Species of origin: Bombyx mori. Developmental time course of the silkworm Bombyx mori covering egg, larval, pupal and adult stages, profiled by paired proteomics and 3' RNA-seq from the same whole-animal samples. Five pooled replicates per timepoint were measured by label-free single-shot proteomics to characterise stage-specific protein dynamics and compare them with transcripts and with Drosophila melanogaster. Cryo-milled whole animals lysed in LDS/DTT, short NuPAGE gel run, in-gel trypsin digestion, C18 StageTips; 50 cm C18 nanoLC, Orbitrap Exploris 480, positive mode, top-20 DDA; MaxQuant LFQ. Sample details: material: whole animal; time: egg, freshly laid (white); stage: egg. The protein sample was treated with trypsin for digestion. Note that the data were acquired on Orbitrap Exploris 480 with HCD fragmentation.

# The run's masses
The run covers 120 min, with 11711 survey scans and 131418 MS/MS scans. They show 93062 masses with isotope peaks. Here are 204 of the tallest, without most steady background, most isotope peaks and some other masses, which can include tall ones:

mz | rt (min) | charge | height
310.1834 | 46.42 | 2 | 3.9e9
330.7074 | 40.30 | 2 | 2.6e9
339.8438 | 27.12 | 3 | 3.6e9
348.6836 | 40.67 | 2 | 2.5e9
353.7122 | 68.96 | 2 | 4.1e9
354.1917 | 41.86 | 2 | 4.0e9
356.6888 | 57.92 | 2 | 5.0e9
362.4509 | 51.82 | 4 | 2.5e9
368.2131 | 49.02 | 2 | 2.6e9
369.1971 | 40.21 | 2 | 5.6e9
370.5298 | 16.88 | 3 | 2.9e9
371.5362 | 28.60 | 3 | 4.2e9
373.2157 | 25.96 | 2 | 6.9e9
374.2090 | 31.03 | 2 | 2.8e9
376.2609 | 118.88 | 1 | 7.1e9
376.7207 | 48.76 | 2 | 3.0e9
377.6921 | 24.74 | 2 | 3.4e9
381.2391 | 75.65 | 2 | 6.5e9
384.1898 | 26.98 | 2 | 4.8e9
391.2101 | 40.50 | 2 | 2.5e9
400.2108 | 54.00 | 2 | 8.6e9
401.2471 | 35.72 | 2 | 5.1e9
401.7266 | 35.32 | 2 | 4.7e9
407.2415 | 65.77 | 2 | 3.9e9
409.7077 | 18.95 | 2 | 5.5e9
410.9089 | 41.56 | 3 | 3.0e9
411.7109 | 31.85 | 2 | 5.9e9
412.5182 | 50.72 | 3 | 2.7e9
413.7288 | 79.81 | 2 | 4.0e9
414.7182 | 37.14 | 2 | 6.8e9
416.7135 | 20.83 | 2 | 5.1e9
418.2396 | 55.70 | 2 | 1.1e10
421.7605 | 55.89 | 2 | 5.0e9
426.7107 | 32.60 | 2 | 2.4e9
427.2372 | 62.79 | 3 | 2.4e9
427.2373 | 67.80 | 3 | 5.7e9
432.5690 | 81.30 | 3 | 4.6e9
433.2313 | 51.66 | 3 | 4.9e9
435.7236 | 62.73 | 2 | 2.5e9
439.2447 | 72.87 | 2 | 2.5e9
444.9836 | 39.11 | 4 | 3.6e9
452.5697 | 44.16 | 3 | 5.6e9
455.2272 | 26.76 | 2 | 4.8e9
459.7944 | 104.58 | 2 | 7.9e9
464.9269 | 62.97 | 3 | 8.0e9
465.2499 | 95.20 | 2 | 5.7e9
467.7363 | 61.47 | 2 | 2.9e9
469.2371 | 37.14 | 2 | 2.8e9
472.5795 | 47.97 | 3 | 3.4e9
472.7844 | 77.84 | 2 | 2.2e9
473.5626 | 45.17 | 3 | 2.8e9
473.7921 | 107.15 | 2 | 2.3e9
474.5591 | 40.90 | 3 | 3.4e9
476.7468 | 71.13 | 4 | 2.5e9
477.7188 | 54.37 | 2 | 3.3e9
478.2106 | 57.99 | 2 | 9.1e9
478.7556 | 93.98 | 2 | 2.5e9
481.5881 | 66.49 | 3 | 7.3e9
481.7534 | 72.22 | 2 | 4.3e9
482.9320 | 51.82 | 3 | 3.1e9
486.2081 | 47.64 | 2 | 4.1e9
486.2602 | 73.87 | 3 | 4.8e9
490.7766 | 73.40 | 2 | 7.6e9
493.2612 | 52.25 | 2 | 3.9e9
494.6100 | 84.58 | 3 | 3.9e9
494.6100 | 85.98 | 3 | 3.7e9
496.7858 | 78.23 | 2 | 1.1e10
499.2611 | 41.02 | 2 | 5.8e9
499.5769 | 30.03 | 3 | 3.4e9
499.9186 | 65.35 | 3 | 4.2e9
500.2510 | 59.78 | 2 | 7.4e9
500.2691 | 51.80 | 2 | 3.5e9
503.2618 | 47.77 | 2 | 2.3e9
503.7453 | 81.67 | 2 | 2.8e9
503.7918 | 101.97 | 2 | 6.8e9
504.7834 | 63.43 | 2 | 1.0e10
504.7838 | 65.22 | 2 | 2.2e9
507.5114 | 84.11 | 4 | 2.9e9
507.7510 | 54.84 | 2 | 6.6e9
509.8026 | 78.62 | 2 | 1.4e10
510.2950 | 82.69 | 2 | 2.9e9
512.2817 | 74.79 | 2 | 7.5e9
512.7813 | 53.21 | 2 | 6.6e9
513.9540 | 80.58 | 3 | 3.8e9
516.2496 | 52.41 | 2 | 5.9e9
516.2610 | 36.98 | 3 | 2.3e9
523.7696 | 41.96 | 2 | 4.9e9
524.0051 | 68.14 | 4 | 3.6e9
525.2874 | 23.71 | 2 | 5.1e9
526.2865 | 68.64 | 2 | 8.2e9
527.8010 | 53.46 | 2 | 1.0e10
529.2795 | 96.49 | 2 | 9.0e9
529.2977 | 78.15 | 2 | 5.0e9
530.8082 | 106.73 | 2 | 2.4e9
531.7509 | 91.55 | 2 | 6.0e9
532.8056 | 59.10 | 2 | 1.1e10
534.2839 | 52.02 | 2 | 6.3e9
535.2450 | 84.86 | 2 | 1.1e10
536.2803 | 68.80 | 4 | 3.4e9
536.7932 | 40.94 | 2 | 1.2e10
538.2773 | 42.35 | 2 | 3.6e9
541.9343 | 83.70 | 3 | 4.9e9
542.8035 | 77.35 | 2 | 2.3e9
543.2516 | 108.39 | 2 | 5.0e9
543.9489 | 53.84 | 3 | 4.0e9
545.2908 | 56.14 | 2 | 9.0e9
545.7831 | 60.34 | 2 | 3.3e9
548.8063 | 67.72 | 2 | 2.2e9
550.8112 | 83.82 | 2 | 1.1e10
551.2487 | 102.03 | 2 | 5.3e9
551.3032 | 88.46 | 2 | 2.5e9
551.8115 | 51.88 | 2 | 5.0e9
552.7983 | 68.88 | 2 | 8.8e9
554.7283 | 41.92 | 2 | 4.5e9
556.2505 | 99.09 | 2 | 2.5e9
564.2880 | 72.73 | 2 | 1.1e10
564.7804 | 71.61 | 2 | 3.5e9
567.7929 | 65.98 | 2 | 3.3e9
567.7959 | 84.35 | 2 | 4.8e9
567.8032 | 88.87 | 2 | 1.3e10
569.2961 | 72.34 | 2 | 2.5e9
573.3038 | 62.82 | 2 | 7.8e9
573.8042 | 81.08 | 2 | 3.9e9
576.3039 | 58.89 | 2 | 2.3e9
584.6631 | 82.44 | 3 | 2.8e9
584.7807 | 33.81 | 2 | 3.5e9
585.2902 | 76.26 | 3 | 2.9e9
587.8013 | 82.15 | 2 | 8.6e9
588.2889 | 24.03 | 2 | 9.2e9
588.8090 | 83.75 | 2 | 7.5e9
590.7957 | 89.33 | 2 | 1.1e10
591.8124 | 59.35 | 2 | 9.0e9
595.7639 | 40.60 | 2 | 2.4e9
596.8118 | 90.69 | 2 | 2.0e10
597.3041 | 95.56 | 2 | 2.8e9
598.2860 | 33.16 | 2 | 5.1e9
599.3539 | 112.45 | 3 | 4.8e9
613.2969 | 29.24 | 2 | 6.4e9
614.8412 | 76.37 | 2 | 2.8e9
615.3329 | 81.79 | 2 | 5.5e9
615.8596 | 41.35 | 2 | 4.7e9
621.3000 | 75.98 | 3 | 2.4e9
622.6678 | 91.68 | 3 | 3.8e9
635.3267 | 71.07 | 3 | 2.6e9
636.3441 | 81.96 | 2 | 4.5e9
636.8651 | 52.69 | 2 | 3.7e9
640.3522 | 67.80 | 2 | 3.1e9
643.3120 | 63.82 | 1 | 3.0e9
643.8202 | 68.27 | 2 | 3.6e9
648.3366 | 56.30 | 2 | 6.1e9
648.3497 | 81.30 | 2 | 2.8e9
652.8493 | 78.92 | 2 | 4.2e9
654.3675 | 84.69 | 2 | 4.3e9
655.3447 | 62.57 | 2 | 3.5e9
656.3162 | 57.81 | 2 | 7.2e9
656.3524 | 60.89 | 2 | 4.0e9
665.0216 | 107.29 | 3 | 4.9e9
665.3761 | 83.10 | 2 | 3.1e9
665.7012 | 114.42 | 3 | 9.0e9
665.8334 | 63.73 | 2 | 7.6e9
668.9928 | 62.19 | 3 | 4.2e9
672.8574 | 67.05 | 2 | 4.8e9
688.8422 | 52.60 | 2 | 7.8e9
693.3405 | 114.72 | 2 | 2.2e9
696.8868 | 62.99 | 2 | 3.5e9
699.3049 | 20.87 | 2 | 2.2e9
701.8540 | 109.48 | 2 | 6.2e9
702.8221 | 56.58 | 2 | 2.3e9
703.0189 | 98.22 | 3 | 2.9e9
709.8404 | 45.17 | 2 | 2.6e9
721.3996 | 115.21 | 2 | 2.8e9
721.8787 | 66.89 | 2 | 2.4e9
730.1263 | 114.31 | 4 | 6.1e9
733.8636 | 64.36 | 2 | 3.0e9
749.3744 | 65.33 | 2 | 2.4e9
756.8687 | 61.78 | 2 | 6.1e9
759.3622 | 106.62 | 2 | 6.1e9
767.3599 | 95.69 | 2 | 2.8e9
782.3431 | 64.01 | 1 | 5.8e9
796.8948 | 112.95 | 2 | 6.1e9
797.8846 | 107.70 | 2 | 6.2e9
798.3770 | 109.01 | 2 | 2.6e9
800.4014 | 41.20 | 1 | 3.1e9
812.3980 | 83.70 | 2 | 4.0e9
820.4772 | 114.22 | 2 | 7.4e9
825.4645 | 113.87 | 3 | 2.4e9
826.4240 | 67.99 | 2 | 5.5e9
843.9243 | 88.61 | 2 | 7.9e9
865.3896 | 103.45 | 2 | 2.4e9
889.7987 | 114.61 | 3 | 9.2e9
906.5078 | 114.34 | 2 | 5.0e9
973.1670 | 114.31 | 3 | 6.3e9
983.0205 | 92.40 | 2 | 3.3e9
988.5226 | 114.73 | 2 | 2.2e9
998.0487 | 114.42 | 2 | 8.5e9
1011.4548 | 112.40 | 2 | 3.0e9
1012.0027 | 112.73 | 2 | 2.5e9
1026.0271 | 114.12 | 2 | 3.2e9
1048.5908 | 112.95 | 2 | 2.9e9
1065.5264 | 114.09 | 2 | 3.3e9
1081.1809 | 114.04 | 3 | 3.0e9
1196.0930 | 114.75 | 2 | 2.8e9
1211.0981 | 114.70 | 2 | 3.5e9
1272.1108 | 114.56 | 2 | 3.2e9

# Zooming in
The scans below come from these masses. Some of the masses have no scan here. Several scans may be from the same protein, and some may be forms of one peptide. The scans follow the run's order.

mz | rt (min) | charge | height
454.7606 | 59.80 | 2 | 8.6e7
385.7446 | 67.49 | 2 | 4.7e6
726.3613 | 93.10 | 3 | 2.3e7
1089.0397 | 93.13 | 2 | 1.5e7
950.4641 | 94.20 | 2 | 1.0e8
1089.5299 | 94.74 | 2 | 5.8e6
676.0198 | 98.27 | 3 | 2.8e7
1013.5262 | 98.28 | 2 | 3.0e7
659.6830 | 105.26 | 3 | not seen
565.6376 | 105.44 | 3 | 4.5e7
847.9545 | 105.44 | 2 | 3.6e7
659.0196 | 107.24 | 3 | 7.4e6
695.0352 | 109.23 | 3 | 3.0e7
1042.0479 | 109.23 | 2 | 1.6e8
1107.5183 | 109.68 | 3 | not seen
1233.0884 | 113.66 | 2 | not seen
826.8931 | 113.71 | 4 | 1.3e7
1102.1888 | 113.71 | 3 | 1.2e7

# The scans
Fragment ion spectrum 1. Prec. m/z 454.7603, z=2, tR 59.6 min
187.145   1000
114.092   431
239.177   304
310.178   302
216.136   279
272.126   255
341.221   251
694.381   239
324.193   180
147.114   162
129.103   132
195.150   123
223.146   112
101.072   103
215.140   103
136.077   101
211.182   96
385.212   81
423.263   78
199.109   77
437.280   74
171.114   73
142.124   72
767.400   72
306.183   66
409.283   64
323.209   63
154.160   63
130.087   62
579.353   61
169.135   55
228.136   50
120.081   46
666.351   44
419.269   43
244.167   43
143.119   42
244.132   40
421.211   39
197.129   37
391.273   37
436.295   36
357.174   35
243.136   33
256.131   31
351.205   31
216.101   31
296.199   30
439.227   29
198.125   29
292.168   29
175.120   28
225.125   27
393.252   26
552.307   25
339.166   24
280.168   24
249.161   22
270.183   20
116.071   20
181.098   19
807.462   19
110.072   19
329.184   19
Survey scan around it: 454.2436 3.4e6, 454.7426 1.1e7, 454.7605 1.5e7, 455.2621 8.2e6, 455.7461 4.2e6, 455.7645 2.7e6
Ranking:
1) TIDGVLYK (99%)
Assigned peaks: [(129.103, "y1-H2O"), (130.087, "y1-NH3"), (136.077, "immonium Y"), (147.114, "y1"), (187.145, "a2"), (197.129, "b2-H2O"), (215.140, "b2"), (270.183, "internal-GVL"), (272.126, "internal-DGV"), (292.168, "y2-H2O"), (310.178, "y2"), (385.212, "internal-IDGV"), (423.263, "y3"), (579.353, "y5"), (694.381, "y6"), (807.462, "y7")]

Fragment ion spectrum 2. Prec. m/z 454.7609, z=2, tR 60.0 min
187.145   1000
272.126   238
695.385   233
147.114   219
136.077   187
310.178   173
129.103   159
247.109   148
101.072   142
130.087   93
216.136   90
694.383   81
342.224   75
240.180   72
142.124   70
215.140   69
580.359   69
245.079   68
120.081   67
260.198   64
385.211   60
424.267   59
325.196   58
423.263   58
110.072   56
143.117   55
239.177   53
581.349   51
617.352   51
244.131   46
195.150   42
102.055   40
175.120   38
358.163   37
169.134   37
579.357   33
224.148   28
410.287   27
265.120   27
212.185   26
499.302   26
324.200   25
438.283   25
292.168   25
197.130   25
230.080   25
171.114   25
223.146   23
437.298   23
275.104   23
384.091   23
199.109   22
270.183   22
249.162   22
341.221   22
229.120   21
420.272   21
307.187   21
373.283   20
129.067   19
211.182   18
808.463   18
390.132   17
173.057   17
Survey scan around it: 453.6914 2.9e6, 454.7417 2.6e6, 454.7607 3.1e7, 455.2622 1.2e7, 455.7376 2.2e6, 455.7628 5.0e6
The same precursor as scan 1 and at about the same time. Recurring here: that scan's b2, y1, y2, y3, y5 and y6.
Ranking:
1) TIDGVLYK (95%)
Assigned peaks: [(129.103, "y1-H2O"), (130.087, "y1-NH3"), (136.077, "immonium Y"), (147.114, "y1"), (173.057, "internal-DG"), (187.145, "a2"), (197.130, "b2-H2O"), (215.140, "b2"), (229.120, "internal-ID"), (270.183, "internal-GVL"), (272.126, "internal-DGV"), (292.168, "y2-H2O"), (310.178, "y2"), (385.211, "internal-IDGV"), (423.263, "y3"), (579.357, "y5"), (694.383, "y6")]

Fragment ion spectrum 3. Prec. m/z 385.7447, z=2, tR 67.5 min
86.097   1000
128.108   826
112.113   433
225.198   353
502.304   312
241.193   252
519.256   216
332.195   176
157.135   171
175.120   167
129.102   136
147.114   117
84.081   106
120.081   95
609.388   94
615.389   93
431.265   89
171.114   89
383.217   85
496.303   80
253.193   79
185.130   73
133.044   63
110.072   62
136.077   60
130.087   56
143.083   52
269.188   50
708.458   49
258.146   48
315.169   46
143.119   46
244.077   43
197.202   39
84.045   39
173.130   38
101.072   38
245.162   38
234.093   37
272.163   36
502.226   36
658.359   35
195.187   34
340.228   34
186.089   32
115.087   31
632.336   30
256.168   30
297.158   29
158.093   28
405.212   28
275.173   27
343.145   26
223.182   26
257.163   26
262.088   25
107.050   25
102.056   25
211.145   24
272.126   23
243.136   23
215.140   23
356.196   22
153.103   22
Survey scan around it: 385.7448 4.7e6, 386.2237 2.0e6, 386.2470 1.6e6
Ranking:
1) [Acetyl]-LIAVGQK (90%)
Assigned peaks: [(84.045, "immonium Q-NH3"), (84.081, "immonium K-NH3"), (86.097, "immonium L/I"), (101.072, "immonium Q"), (128.108, "a1"), (129.102, "y1-H2O"), (130.087, "y1-NH3"), (143.119, "internal-AV-CO"), (147.114, "y1"), (157.135, "internal-IA-CO"), (158.093, "internal-GQ-CO"), (171.114, "internal-AV"), (185.130, "internal-IA"), (186.089, "internal-GQ"), (241.193, "a2"), (257.163, "y2-H2O"), (258.146, "y2-NH3"), (269.188, "b2"), (275.173, "y2"), (315.169, "y3-NH3"), (332.195, "y3"), (340.228, "b3"), (356.196, "internal-AVGQ"), (431.265, "y4"), (502.304, "y5"), (615.389, "y6")]

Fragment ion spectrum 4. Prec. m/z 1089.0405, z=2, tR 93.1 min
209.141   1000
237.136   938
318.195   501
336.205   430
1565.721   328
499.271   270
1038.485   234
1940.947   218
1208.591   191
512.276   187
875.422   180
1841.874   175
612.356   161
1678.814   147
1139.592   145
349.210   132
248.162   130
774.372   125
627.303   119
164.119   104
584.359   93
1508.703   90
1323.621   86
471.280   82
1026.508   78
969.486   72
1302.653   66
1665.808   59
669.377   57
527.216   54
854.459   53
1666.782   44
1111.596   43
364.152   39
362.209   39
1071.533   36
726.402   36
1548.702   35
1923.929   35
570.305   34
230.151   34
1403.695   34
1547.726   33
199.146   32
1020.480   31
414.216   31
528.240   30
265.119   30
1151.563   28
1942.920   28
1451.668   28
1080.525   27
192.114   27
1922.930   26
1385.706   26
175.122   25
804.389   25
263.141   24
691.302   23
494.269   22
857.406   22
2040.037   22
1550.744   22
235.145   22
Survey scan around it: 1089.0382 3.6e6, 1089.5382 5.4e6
Ranking:
1) HVVYLGGQDGIYTFDYTTK (99%)
Assigned peaks: [(199.146, "internal-VV"), (209.141, "a2"), (230.151, "y2-H2O"), (235.145, "internal-VY-CO"), (237.136, "b2"), (248.162, "y2"), (263.141, "internal-VY"), (265.119, "internal-YT"), (318.195, "b3-H2O"), (336.205, "b3"), (349.210, "y3"), (362.209, "internal-VVY"), (364.152, "internal-TFD"), (494.269, "y4-H2O"), (499.271, "b4"), (512.276, "y4"), (527.216, "internal-YTFD"), (570.305, "b11++"), (584.359, "a5"), (612.356, "b5"), (627.303, "y5"), (669.377, "b6"), (726.402, "b7"), (774.372, "y6"), (854.459, "b8"), (857.406, "y7-H2O"), (875.422, "y7"), (969.486, "b9"), (1020.480, "y8-H2O"), (1026.508, "b10"), (1038.485, "y8"), (1080.525, "parent-NH3++"), (1111.596, "a11"), (1139.592, "b11"), (1151.563, "y9"), (1208.591, "y10"), (1302.653, "b12"), (1323.621, "y11"), (1385.706, "b13-H2O"), (1403.695, "b13"), (1451.668, "y12"), (1508.703, "y13"), (1547.726, "y14-H2O"), (1548.702, "y14-NH3"), (1565.721, "y14"), (1665.808, "b15"), (1678.814, "y15"), (1841.874, "y16"), (1922.930, "y17-H2O"), (1923.929, "y17-NH3"), (1940.947, "y17")]

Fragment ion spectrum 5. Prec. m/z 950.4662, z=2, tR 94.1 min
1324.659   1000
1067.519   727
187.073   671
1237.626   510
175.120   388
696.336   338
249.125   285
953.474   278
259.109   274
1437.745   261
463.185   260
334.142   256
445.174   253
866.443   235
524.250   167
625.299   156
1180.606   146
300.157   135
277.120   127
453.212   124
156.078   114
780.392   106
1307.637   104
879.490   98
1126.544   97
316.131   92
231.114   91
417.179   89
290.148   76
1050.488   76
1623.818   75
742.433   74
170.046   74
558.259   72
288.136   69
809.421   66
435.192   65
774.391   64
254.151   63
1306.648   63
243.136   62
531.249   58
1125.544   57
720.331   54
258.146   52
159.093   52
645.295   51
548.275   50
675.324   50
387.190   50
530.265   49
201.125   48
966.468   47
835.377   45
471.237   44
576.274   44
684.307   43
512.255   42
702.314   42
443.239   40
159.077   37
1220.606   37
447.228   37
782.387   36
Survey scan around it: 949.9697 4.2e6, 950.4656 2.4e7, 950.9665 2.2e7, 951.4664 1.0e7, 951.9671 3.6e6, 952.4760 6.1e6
Ranking:
1) EFGEISGINSGIATAYDR (99%)
Assigned peaks: [(159.077, "internal-GE-CO"), (175.120, "y1"), (187.073, "internal-GE"), (201.125, "internal-IS"), (243.136, "internal-EI"), (249.125, "a2"), (258.146, "internal-ISG"), (259.109, "b2-H2O"), (277.120, "b2"), (290.148, "y2"), (300.157, "internal-GEI"), (316.131, "b3-H2O"), (334.142, "b3"), (387.190, "internal-GEIS"), (435.192, "a4"), (445.174, "b4-H2O"), (447.228, "internal-FGEI"), (453.212, "y3"), (463.185, "b4"), (524.250, "y4"), (548.275, "a5"), (558.259, "b5-H2O"), (576.274, "b5"), (625.299, "y5"), (645.295, "b6-H2O"), (696.336, "y6"), (702.314, "b7-H2O"), (720.331, "b7"), (809.421, "y7"), (866.443, "y8"), (953.474, "y9"), (1050.488, "y10-NH3"), (1067.519, "y10"), (1180.606, "y11"), (1220.606, "y12-NH3"), (1237.626, "y12"), (1306.648, "y13-H2O"), (1307.637, "y13-NH3"), (1324.659, "y13"), (1437.745, "y14"), (1623.818, "y16")]

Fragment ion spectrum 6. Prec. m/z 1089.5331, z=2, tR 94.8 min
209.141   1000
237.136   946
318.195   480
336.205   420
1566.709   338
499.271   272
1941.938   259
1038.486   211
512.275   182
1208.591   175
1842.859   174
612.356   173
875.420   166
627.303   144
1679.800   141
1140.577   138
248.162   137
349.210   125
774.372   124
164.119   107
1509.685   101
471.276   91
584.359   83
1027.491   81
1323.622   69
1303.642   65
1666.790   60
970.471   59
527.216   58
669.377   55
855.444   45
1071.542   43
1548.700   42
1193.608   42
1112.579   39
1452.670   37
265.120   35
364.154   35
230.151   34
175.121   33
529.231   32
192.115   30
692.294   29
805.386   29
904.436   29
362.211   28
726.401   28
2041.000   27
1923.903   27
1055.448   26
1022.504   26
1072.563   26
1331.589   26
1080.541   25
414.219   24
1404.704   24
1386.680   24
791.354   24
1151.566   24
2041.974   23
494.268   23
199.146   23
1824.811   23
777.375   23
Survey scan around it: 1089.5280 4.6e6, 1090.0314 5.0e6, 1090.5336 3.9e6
Against scan 4, this peptide measures about 0.99 Da heavier. Shared peaks include that scan's y4, y5, y6, y7, y8, y9, y10 and y11. Moved by the same mass: scan 4's b8 to 855.444, b9 to 970.471, b10 to 1027.491, b11 to 1140.577, b12 to 1303.642.
Ranking:
1) HVVYLGGQ[Deamidated]DGIYTFDYTTK (99%)
Assigned peaks: [(199.146, "internal-VV"), (209.141, "a2"), (230.151, "y2-H2O"), (237.136, "b2"), (248.162, "y2"), (265.120, "internal-YT"), (318.195, "b3-H2O"), (336.205, "b3"), (349.210, "y3"), (362.211, "internal-VVY"), (364.154, "internal-TFD"), (471.276, "a4"), (494.268, "y4-H2O"), (499.271, "b4"), (512.275, "y4"), (527.216, "internal-YTFD"), (584.359, "a5"), (612.356, "b5"), (627.303, "y5"), (669.377, "b6"), (726.401, "b7"), (774.372, "y6"), (855.444, "b8"), (875.420, "y7"), (970.471, "b9"), (1027.491, "b10"), (1038.486, "y8"), (1112.579, "a11"), (1140.577, "b11"), (1151.566, "y9"), (1208.591, "y10"), (1303.642, "b12"), (1323.622, "y11"), (1386.680, "b13-H2O"), (1452.670, "y12"), (1509.685, "y13"), (1548.700, "y14-H2O"), (1566.709, "y14"), (1666.790, "b15"), (1679.800, "y15"), (1842.859, "y16"), (1923.903, "y17-H2O"), (1941.938, "y17"), (2041.000, "y18")]

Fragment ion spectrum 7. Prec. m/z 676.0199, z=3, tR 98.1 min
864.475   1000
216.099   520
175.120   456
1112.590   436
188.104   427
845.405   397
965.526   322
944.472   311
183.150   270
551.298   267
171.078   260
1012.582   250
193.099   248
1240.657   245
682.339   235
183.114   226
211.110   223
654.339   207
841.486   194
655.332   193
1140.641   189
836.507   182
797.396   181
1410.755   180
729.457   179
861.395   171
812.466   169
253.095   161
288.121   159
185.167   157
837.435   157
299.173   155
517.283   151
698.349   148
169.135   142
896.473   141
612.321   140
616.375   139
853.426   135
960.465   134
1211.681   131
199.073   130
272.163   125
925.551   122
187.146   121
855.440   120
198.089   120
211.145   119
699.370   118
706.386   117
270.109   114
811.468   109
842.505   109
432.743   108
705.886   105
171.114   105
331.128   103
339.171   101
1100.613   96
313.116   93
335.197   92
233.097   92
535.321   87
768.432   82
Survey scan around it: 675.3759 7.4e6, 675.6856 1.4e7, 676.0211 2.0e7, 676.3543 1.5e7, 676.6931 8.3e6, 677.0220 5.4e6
Ranking:
1) NTDATIGLQFTPLHNIDR (99%)
Assigned peaks: [(175.120, "y1"), (188.104, "a2"), (198.089, "b2-H2O"), (199.073, "b2-NH3"), (216.099, "b2"), (270.109, "internal-TDA-H2O"), (272.163, "internal-TIG"), (288.121, "internal-TDA"), (299.173, "internal-GLQ"), (313.116, "b3-H2O"), (331.128, "b3"), (432.743, "y7++"), (517.283, "y4"), (612.321, "y10-NH3++"), (654.339, "y5"), (705.886, "y12++"), (706.386, "y12++ isotope"), (864.475, "y7"), (965.526, "y8"), (1112.590, "y9"), (1240.657, "y10"), (1410.755, "y12")]

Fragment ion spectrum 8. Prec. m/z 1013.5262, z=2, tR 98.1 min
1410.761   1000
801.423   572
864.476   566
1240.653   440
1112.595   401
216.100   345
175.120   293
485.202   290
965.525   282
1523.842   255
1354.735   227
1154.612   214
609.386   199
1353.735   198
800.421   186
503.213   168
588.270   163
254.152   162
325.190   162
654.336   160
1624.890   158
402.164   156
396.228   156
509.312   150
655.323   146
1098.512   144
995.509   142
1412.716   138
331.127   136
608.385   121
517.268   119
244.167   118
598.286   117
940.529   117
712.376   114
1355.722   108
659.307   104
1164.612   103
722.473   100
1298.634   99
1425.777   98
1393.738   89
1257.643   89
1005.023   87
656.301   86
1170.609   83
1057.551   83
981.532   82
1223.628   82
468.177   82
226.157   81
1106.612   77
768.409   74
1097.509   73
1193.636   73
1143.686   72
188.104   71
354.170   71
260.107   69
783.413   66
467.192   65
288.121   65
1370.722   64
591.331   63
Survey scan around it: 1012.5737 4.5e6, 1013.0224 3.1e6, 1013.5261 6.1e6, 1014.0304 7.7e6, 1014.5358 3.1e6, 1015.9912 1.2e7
The same neutral mass as scan 7, in a different charge state and at about the same time. Shared peaks include scan 7's b3, y1, y5, y7, y8, y9, y10 and y12.
Ranking:
1) NTDATIGLQFTPLHNIDR (99%)
Assigned peaks: [(175.120, "y1"), (188.104, "a2"), (216.100, "b2"), (288.121, "internal-TDA"), (331.127, "b3"), (402.164, "b4"), (485.202, "b5-H2O"), (503.213, "b5"), (598.286, "b6-H2O"), (654.336, "y5"), (864.476, "y7"), (965.525, "y8"), (1005.023, "parent-NH3++"), (1112.595, "y9"), (1223.628, "y10-NH3"), (1240.653, "y10"), (1353.735, "y11"), (1354.735, "y11 isotope"), (1393.738, "y12-NH3"), (1410.761, "y12"), (1523.842, "y13"), (1624.890, "y14")]

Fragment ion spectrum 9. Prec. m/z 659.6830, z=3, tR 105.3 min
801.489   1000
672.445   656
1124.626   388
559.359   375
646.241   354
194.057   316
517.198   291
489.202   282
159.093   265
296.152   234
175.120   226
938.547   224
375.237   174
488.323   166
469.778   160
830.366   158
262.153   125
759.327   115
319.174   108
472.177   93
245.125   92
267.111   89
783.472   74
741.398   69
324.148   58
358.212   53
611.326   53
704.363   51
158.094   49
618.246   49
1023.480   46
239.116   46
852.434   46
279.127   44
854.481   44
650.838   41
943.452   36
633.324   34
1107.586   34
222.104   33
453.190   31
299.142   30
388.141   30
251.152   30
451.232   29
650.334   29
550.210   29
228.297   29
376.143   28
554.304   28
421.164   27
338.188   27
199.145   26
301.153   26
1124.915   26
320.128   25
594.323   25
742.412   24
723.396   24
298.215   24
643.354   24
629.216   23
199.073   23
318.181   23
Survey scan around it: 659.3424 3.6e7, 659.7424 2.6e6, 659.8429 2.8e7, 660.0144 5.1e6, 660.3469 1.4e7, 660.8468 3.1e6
Ranking:
1) IHLETFIVN[Deamidated]GFASDINGK isolated at M+1 (70%)
Assigned peaks: [(251.152, "b2"), (301.153, "y3-NH3"), (318.181, "y3"), (554.304, "b10-H2O++"), (594.323, "b5"), (633.324, "y6"), (704.363, "y7"), (741.398, "b6"), (854.481, "b7"), (1023.480, "y10"), (1107.586, "b10-H2O")]

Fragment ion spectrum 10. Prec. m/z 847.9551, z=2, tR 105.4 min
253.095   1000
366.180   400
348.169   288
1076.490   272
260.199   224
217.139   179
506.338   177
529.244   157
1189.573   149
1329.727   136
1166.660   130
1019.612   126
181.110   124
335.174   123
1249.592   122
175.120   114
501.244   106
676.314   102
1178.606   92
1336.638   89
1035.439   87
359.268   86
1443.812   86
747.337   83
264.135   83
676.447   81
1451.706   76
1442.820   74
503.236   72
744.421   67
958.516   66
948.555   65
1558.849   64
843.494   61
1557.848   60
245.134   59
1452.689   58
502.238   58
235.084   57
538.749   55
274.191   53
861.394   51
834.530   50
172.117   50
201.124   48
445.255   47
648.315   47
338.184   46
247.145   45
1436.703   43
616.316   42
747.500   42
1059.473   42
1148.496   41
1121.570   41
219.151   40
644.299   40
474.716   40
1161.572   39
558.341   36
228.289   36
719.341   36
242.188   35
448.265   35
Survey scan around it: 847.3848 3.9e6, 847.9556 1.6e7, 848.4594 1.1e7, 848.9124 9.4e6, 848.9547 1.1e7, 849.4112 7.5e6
Ranking:
1) HDIYFANSAGIFVLK (99%)
Assigned peaks: [(219.151, "internal-FV-CO"), (235.084, "b2-H2O"), (242.188, "y2-H2O"), (247.145, "internal-FV"), (253.095, "b2"), (260.199, "y2"), (338.184, "a3"), (348.169, "b3-H2O"), (359.268, "y3"), (366.180, "b3"), (474.716, "b8++"), (506.338, "y4"), (529.244, "b4"), (538.749, "b10++"), (648.315, "a5"), (676.314, "b5"), (676.447, "y6"), (861.394, "b7"), (948.555, "y9"), (1059.473, "b10-NH3"), (1076.490, "b10"), (1161.572, "a11"), (1166.660, "y11"), (1189.573, "b11"), (1329.727, "y12"), (1336.638, "b12"), (1442.820, "y13"), (1443.812, "y13 isotope"), (1557.848, "y14"), (1558.849, "y14 isotope")]

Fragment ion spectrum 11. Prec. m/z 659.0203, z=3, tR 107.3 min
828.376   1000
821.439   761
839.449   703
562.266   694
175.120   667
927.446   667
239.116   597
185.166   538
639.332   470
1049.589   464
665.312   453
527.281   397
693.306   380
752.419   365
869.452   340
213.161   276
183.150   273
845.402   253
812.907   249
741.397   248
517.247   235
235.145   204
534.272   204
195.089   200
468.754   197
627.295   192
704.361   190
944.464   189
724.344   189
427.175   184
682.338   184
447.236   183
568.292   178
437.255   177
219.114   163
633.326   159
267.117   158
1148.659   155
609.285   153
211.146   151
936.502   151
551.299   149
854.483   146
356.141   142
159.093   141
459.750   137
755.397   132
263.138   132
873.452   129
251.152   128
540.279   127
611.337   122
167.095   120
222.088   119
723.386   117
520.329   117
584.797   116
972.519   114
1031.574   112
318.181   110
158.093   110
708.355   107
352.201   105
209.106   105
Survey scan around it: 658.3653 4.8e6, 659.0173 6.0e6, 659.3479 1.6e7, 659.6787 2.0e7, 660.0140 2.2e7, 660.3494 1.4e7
Ranking:
1) IHLETFIVNGFASDINGK (70%)
Assigned peaks: [(251.152, "b2"), (318.181, "y3"), (633.326, "y6"), (704.361, "y7"), (723.386, "b6-H2O"), (741.397, "b6"), (854.483, "b7"), (1049.589, "b9-H2O")]

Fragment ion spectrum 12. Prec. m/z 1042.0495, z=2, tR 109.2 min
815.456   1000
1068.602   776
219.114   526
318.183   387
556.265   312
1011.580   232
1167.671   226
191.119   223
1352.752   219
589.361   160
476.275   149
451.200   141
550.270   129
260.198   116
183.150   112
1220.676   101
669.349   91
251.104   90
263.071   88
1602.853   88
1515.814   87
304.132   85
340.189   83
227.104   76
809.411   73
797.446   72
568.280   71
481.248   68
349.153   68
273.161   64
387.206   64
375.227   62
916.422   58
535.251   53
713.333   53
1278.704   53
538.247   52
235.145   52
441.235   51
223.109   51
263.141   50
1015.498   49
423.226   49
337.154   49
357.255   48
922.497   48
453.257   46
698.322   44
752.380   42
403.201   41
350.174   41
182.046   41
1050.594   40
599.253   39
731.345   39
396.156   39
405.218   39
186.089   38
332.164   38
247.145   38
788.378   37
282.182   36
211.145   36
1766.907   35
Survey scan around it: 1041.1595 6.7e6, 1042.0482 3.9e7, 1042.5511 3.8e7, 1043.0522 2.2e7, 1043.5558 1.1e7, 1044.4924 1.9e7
Ranking:
1) AFVYSYGQVGPVPELTDIK (99%)
Assigned peaks: [(186.089, "internal-GQ"), (191.119, "a2"), (219.114, "b2"), (223.109, "internal-YS-CO"), (227.104, "internal-PE"), (235.145, "internal-VY-CO"), (247.145, "internal-FV"), (251.104, "internal-YS"), (260.198, "y2"), (263.141, "internal-VY"), (318.183, "b3"), (332.164, "internal-VYS-H2O"), (340.189, "internal-PEL"), (349.153, "internal-YGQ"), (350.174, "internal-VYS"), (375.227, "y3"), (423.226, "internal-PVPE"), (441.235, "internal-PELT"), (476.275, "y4"), (481.248, "b4"), (550.270, "b5-H2O"), (556.265, "internal-PELTD"), (568.280, "b5"), (589.361, "y5"), (669.349, "internal-PELTDI"), (713.333, "b6-H2O"), (731.345, "b6"), (797.446, "y7-H2O"), (815.456, "y7"), (916.422, "b8"), (1011.580, "y9"), (1015.498, "b9"), (1050.594, "y10-H2O"), (1068.602, "y10"), (1167.671, "y11"), (1278.704, "y12-NH3"), (1352.752, "y13"), (1515.814, "y14"), (1602.853, "y15")]

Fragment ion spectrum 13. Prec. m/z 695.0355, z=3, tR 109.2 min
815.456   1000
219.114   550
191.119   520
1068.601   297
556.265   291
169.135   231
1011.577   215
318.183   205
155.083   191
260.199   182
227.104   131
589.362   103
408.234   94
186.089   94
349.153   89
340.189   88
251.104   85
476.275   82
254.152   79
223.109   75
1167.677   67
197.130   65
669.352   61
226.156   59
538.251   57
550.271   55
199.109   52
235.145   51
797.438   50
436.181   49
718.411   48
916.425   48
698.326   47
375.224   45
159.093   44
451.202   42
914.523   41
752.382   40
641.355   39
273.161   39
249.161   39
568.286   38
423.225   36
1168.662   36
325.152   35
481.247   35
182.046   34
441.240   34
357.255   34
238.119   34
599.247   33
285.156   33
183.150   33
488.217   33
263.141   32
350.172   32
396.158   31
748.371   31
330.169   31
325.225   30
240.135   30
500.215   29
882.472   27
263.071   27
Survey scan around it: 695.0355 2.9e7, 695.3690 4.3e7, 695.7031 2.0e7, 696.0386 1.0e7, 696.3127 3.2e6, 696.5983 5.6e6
The same neutral mass as scan 12, at another charge and at about the same time. The peaks in common include scan 12's y2, y3, y4, y5, y7, y9, y10 and y11.
Ranking:
1) AFVYSYGQVGPVPELTDIK (99%)
Assigned peaks: [(155.083, "internal-GP"), (169.135, "internal-PV-CO"), (186.089, "internal-GQ"), (191.119, "a2"), (197.130, "internal-PV"), (199.109, "internal-PE-CO"), (219.114, "b2"), (223.109, "internal-YS-CO"), (227.104, "internal-PE"), (235.145, "internal-VY-CO"), (251.104, "internal-YS"), (254.152, "internal-VGP"), (260.199, "y2"), (263.141, "internal-VY"), (285.156, "internal-GQV"), (318.183, "b3"), (330.169, "internal-LTD"), (340.189, "internal-PEL"), (349.153, "internal-YGQ"), (350.172, "internal-VYS"), (375.224, "y3"), (408.234, "y7++"), (423.225, "internal-PVPE"), (441.240, "internal-PELT"), (476.275, "y4"), (481.247, "b4"), (550.271, "b5-H2O"), (556.265, "internal-PELTD"), (589.362, "y5"), (669.352, "internal-PELTDI"), (815.456, "y7"), (914.523, "y8"), (916.425, "b8"), (1011.577, "y9"), (1068.601, "y10"), (1167.677, "y11")]

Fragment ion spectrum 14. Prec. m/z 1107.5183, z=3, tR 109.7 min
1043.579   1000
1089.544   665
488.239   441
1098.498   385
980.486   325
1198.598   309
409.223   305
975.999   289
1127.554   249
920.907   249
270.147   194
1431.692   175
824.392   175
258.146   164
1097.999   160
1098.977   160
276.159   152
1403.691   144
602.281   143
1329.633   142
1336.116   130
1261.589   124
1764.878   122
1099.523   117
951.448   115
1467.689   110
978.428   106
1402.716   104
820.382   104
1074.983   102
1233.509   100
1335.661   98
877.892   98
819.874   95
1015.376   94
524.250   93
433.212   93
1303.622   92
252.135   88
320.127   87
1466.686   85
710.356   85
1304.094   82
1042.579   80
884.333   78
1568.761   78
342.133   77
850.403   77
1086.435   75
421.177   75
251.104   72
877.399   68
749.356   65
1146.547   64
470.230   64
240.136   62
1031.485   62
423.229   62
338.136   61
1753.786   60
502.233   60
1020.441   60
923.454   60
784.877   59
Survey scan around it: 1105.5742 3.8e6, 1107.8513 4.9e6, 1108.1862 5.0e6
Ranking:
1) VTSYSIWQM[Oxidation]FHC[Carbamidomethyl]PVHGLYFTTFNPDEK (90%)
Assigned peaks: [(258.146, "y2-H2O"), (270.147, "b3-H2O"), (276.159, "y2"), (320.127, "internal-SYS-H2O"), (338.136, "internal-SYS"), (342.133, "internal-PDE"), (433.212, "b4-H2O"), (470.230, "y4-H2O"), (488.239, "y4"), (602.281, "y5"), (749.356, "y6"), (784.877, "y13++"), (850.403, "y7"), (951.448, "y8"), (1031.485, "y17++"), (1261.589, "y10"), (1431.692, "y12"), (1568.761, "y13"), (1764.878, "y15")]

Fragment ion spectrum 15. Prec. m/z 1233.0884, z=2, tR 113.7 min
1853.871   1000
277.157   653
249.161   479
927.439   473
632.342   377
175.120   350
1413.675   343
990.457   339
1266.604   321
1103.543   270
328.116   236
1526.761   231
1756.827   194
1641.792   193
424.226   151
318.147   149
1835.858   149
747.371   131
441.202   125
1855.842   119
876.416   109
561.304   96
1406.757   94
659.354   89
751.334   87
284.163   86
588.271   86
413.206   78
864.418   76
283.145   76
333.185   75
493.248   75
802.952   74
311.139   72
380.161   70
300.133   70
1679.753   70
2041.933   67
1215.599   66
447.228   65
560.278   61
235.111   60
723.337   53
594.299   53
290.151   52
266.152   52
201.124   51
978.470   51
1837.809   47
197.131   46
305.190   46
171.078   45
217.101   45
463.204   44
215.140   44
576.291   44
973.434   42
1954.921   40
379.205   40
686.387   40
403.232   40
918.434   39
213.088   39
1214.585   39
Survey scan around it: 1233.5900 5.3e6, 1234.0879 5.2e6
Ranking:
1) LYFSTPN[Deamidated]DIFYINEDAGTLDR (99%)
Assigned peaks: [(175.120, "y1"), (197.131, "internal-TL-H2O"), (213.088, "internal-PN[Deamidated]"), (215.140, "internal-TL"), (217.101, "internal-FS-H2O"), (235.111, "internal-FS"), (249.161, "a2"), (277.157, "b2"), (283.145, "internal-YF-CO"), (290.151, "y2"), (311.139, "internal-YF"), (328.116, "internal-PN[Deamidated]D"), (403.232, "y3"), (424.226, "b3"), (441.202, "internal-PN[Deamidated]DI"), (493.248, "b4-H2O"), (561.304, "y5"), (588.271, "internal-PN[Deamidated]DIF"), (594.299, "b5-H2O"), (632.342, "y6"), (747.371, "y7"), (751.334, "internal-PN[Deamidated]DIFY"), (876.416, "y8"), (918.434, "y16-H2O++"), (927.439, "y16++"), (973.434, "y9-NH3"), (990.457, "y9"), (1103.543, "y10"), (1266.604, "y11"), (1413.675, "y12"), (1526.761, "y13"), (1641.792, "y14"), (1756.827, "y15"), (1835.858, "y16-H2O"), (1853.871, "y16"), (1954.921, "y17")]

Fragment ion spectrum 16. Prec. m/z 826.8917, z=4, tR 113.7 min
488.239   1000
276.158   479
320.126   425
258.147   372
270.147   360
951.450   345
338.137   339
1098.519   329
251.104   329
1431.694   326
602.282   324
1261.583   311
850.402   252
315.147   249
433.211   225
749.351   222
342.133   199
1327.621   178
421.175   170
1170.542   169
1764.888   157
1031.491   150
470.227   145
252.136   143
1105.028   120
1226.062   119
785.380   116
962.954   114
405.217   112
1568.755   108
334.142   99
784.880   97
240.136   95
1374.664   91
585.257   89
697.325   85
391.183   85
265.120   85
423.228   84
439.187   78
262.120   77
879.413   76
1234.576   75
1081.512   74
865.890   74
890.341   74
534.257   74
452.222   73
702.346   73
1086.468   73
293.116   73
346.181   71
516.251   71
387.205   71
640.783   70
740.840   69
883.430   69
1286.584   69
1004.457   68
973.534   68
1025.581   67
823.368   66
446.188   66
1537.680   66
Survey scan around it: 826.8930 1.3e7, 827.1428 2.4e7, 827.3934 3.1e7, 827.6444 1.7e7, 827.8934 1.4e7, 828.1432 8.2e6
Relative to scan 14, this peptide measures about 16.00 Da lighter. Shared peaks include scan 14's y7, y8, y10, y12, y13, y13++, y15 and y17++.
Ranking:
1) VTSYSIWQMFHC[Carbamidomethyl]PVHGLYFTTFNPDEK (99%)
Assigned peaks: [(251.104, "internal-SY"), (258.147, "y2-H2O"), (262.120, "internal-FN"), (270.147, "b3-H2O"), (276.158, "y2"), (315.147, "internal-WQ"), (320.126, "internal-SYS-H2O"), (338.137, "internal-SYS"), (342.133, "internal-PDE"), (387.205, "internal-SIW"), (391.183, "y3"), (433.211, "b4-H2O"), (439.187, "internal-TSYS"), (446.188, "internal-WQM"), (470.227, "y4-H2O"), (488.239, "y4"), (585.257, "y5-NH3"), (602.282, "y5"), (749.351, "y6"), (784.880, "y13++"), (785.380, "b19+++"), (850.402, "y7"), (951.450, "y8"), (962.954, "y16++"), (1031.491, "y17++"), (1098.519, "y9"), (1105.028, "y18++"), (1170.542, "y19++"), (1226.062, "y20-NH3++"), (1234.576, "y20++"), (1261.583, "y10"), (1327.621, "y21++"), (1374.664, "y11"), (1431.694, "y12"), (1568.755, "y13"), (1764.888, "y15")]

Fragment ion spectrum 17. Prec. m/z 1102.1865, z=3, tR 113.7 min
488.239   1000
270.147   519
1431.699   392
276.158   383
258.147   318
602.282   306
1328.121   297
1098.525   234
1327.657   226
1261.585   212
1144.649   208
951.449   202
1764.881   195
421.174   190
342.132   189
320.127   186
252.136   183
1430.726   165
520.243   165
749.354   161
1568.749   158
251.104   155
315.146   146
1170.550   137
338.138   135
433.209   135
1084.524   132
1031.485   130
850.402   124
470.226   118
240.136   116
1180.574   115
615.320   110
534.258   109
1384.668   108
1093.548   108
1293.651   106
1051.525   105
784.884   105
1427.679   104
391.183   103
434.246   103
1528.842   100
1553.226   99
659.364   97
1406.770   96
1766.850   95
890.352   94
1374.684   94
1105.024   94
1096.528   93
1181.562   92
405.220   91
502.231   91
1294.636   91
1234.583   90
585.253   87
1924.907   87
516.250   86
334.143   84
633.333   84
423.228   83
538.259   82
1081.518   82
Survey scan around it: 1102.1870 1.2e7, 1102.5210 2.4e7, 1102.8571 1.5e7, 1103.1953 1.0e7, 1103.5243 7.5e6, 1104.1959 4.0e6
Same neutral mass as scan 16, at another charge and at about the same time. The peaks in common include scan 16's y12, y13, y13++, y15, y17++, y18++, y19++ and y20++.
Ranking:
1) VTSYSIWQMFHC[Carbamidomethyl]PVHGLYFTTFNPDEK (99%)
Assigned peaks: [(251.104, "internal-SY"), (258.147, "y2-H2O"), (270.147, "b3-H2O"), (276.158, "y2"), (315.146, "internal-WQ"), (320.127, "internal-SYS-H2O"), (338.138, "internal-SYS"), (342.132, "internal-PDE"), (391.183, "y3"), (433.209, "b4-H2O"), (470.226, "y4-H2O"), (488.239, "y4"), (520.243, "b5-H2O"), (538.259, "b5"), (585.253, "y5-NH3"), (602.282, "y5"), (633.333, "b6-H2O"), (749.354, "y6"), (784.884, "y13++"), (850.402, "y7"), (951.449, "y8"), (1031.485, "y17++"), (1096.528, "b9"), (1098.525, "y9"), (1105.024, "y18++"), (1170.550, "y19++"), (1234.583, "y20++"), (1261.585, "y10"), (1374.684, "y11"), (1427.679, "y23++"), (1431.699, "y12"), (1568.749, "y13"), (1764.881, "y15"), (1924.907, "y16")]

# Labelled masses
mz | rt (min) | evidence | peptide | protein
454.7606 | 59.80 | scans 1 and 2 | TIDGVLYK | Ommochrome-binding protein-like (A0A8R2QZG2)
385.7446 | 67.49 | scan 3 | [Acetyl]-LIAVGQK | Ommochrome-binding protein-like (A0A8R2QZG2)
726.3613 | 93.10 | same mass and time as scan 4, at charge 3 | HVVYLGGQDGIYTFDYTTK | Ommochrome-binding protein-like (A0A8R2QZG2)
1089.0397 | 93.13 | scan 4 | HVVYLGGQDGIYTFDYTTK | Ommochrome-binding protein-like (A0A8R2QZG2)
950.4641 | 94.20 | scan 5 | EFGEISGINSGIATAYDR | Ommochrome-binding protein-like (A0A8R2QZG2)
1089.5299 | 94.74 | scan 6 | HVVYLGGQ[Deamidated]DGIYTFDYTTK | Ommochrome-binding protein-like (A0A8R2QZG2)
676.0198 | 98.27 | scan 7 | NTDATIGLQFTPLHNIDR | Ecdysteroid-regulated 16 kDa protein (Q2F605)
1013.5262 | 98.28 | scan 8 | NTDATIGLQFTPLHNIDR | Ecdysteroid-regulated 16 kDa protein (Q2F605)
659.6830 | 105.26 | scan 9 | IHLETFIVN[Deamidated]GFASDINGK isolated at M+1 (uncertain) | Ommochrome-binding protein-like (A0A8R2QZG2), if the peptide is right
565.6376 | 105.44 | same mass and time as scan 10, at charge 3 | HDIYFANSAGIFVLK | Ommochrome-binding protein-like (A0A8R2QZG2)
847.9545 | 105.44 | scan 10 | HDIYFANSAGIFVLK | Ommochrome-binding protein-like (A0A8R2QZG2)
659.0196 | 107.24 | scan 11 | IHLETFIVNGFASDINGK (uncertain) | Ommochrome-binding protein-like (A0A8R2QZG2), if the peptide is right
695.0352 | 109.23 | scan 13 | AFVYSYGQVGPVPELTDIK | Ommochrome-binding protein-like (A0A8R2QZG2)
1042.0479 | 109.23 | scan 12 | AFVYSYGQVGPVPELTDIK | Ommochrome-binding protein-like (A0A8R2QZG2)
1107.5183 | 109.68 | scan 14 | VTSYSIWQM[Oxidation]FHC[Carbamidomethyl]PVHGLYFTTFNPDEK | Ommochrome-binding protein-like (A0A8R2QZG2)
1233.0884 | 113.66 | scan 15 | LYFSTPN[Deamidated]DIFYINEDAGTLDR | Ommochrome-binding protein-like (A0A8R2QZG2)
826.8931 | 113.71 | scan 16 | VTSYSIWQMFHC[Carbamidomethyl]PVHGLYFTTFNPDEK | Ommochrome-binding protein-like (A0A8R2QZG2)
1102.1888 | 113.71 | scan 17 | VTSYSIWQMFHC[Carbamidomethyl]PVHGLYFTTFNPDEK | Ommochrome-binding protein-like (A0A8R2QZG2)

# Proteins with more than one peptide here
- Scans 1, 2, 3, 4, 5, 6, 10, 12, 13, 14, 15, 16 and 17: 8 peptides of Ommochrome-binding protein-like (A0A8R2QZG2). These scans cover residues 87-104, 107-125, 132-177, 180-209 and 228-248 of its 283 residues. Scans 9 and 11 may belong here too.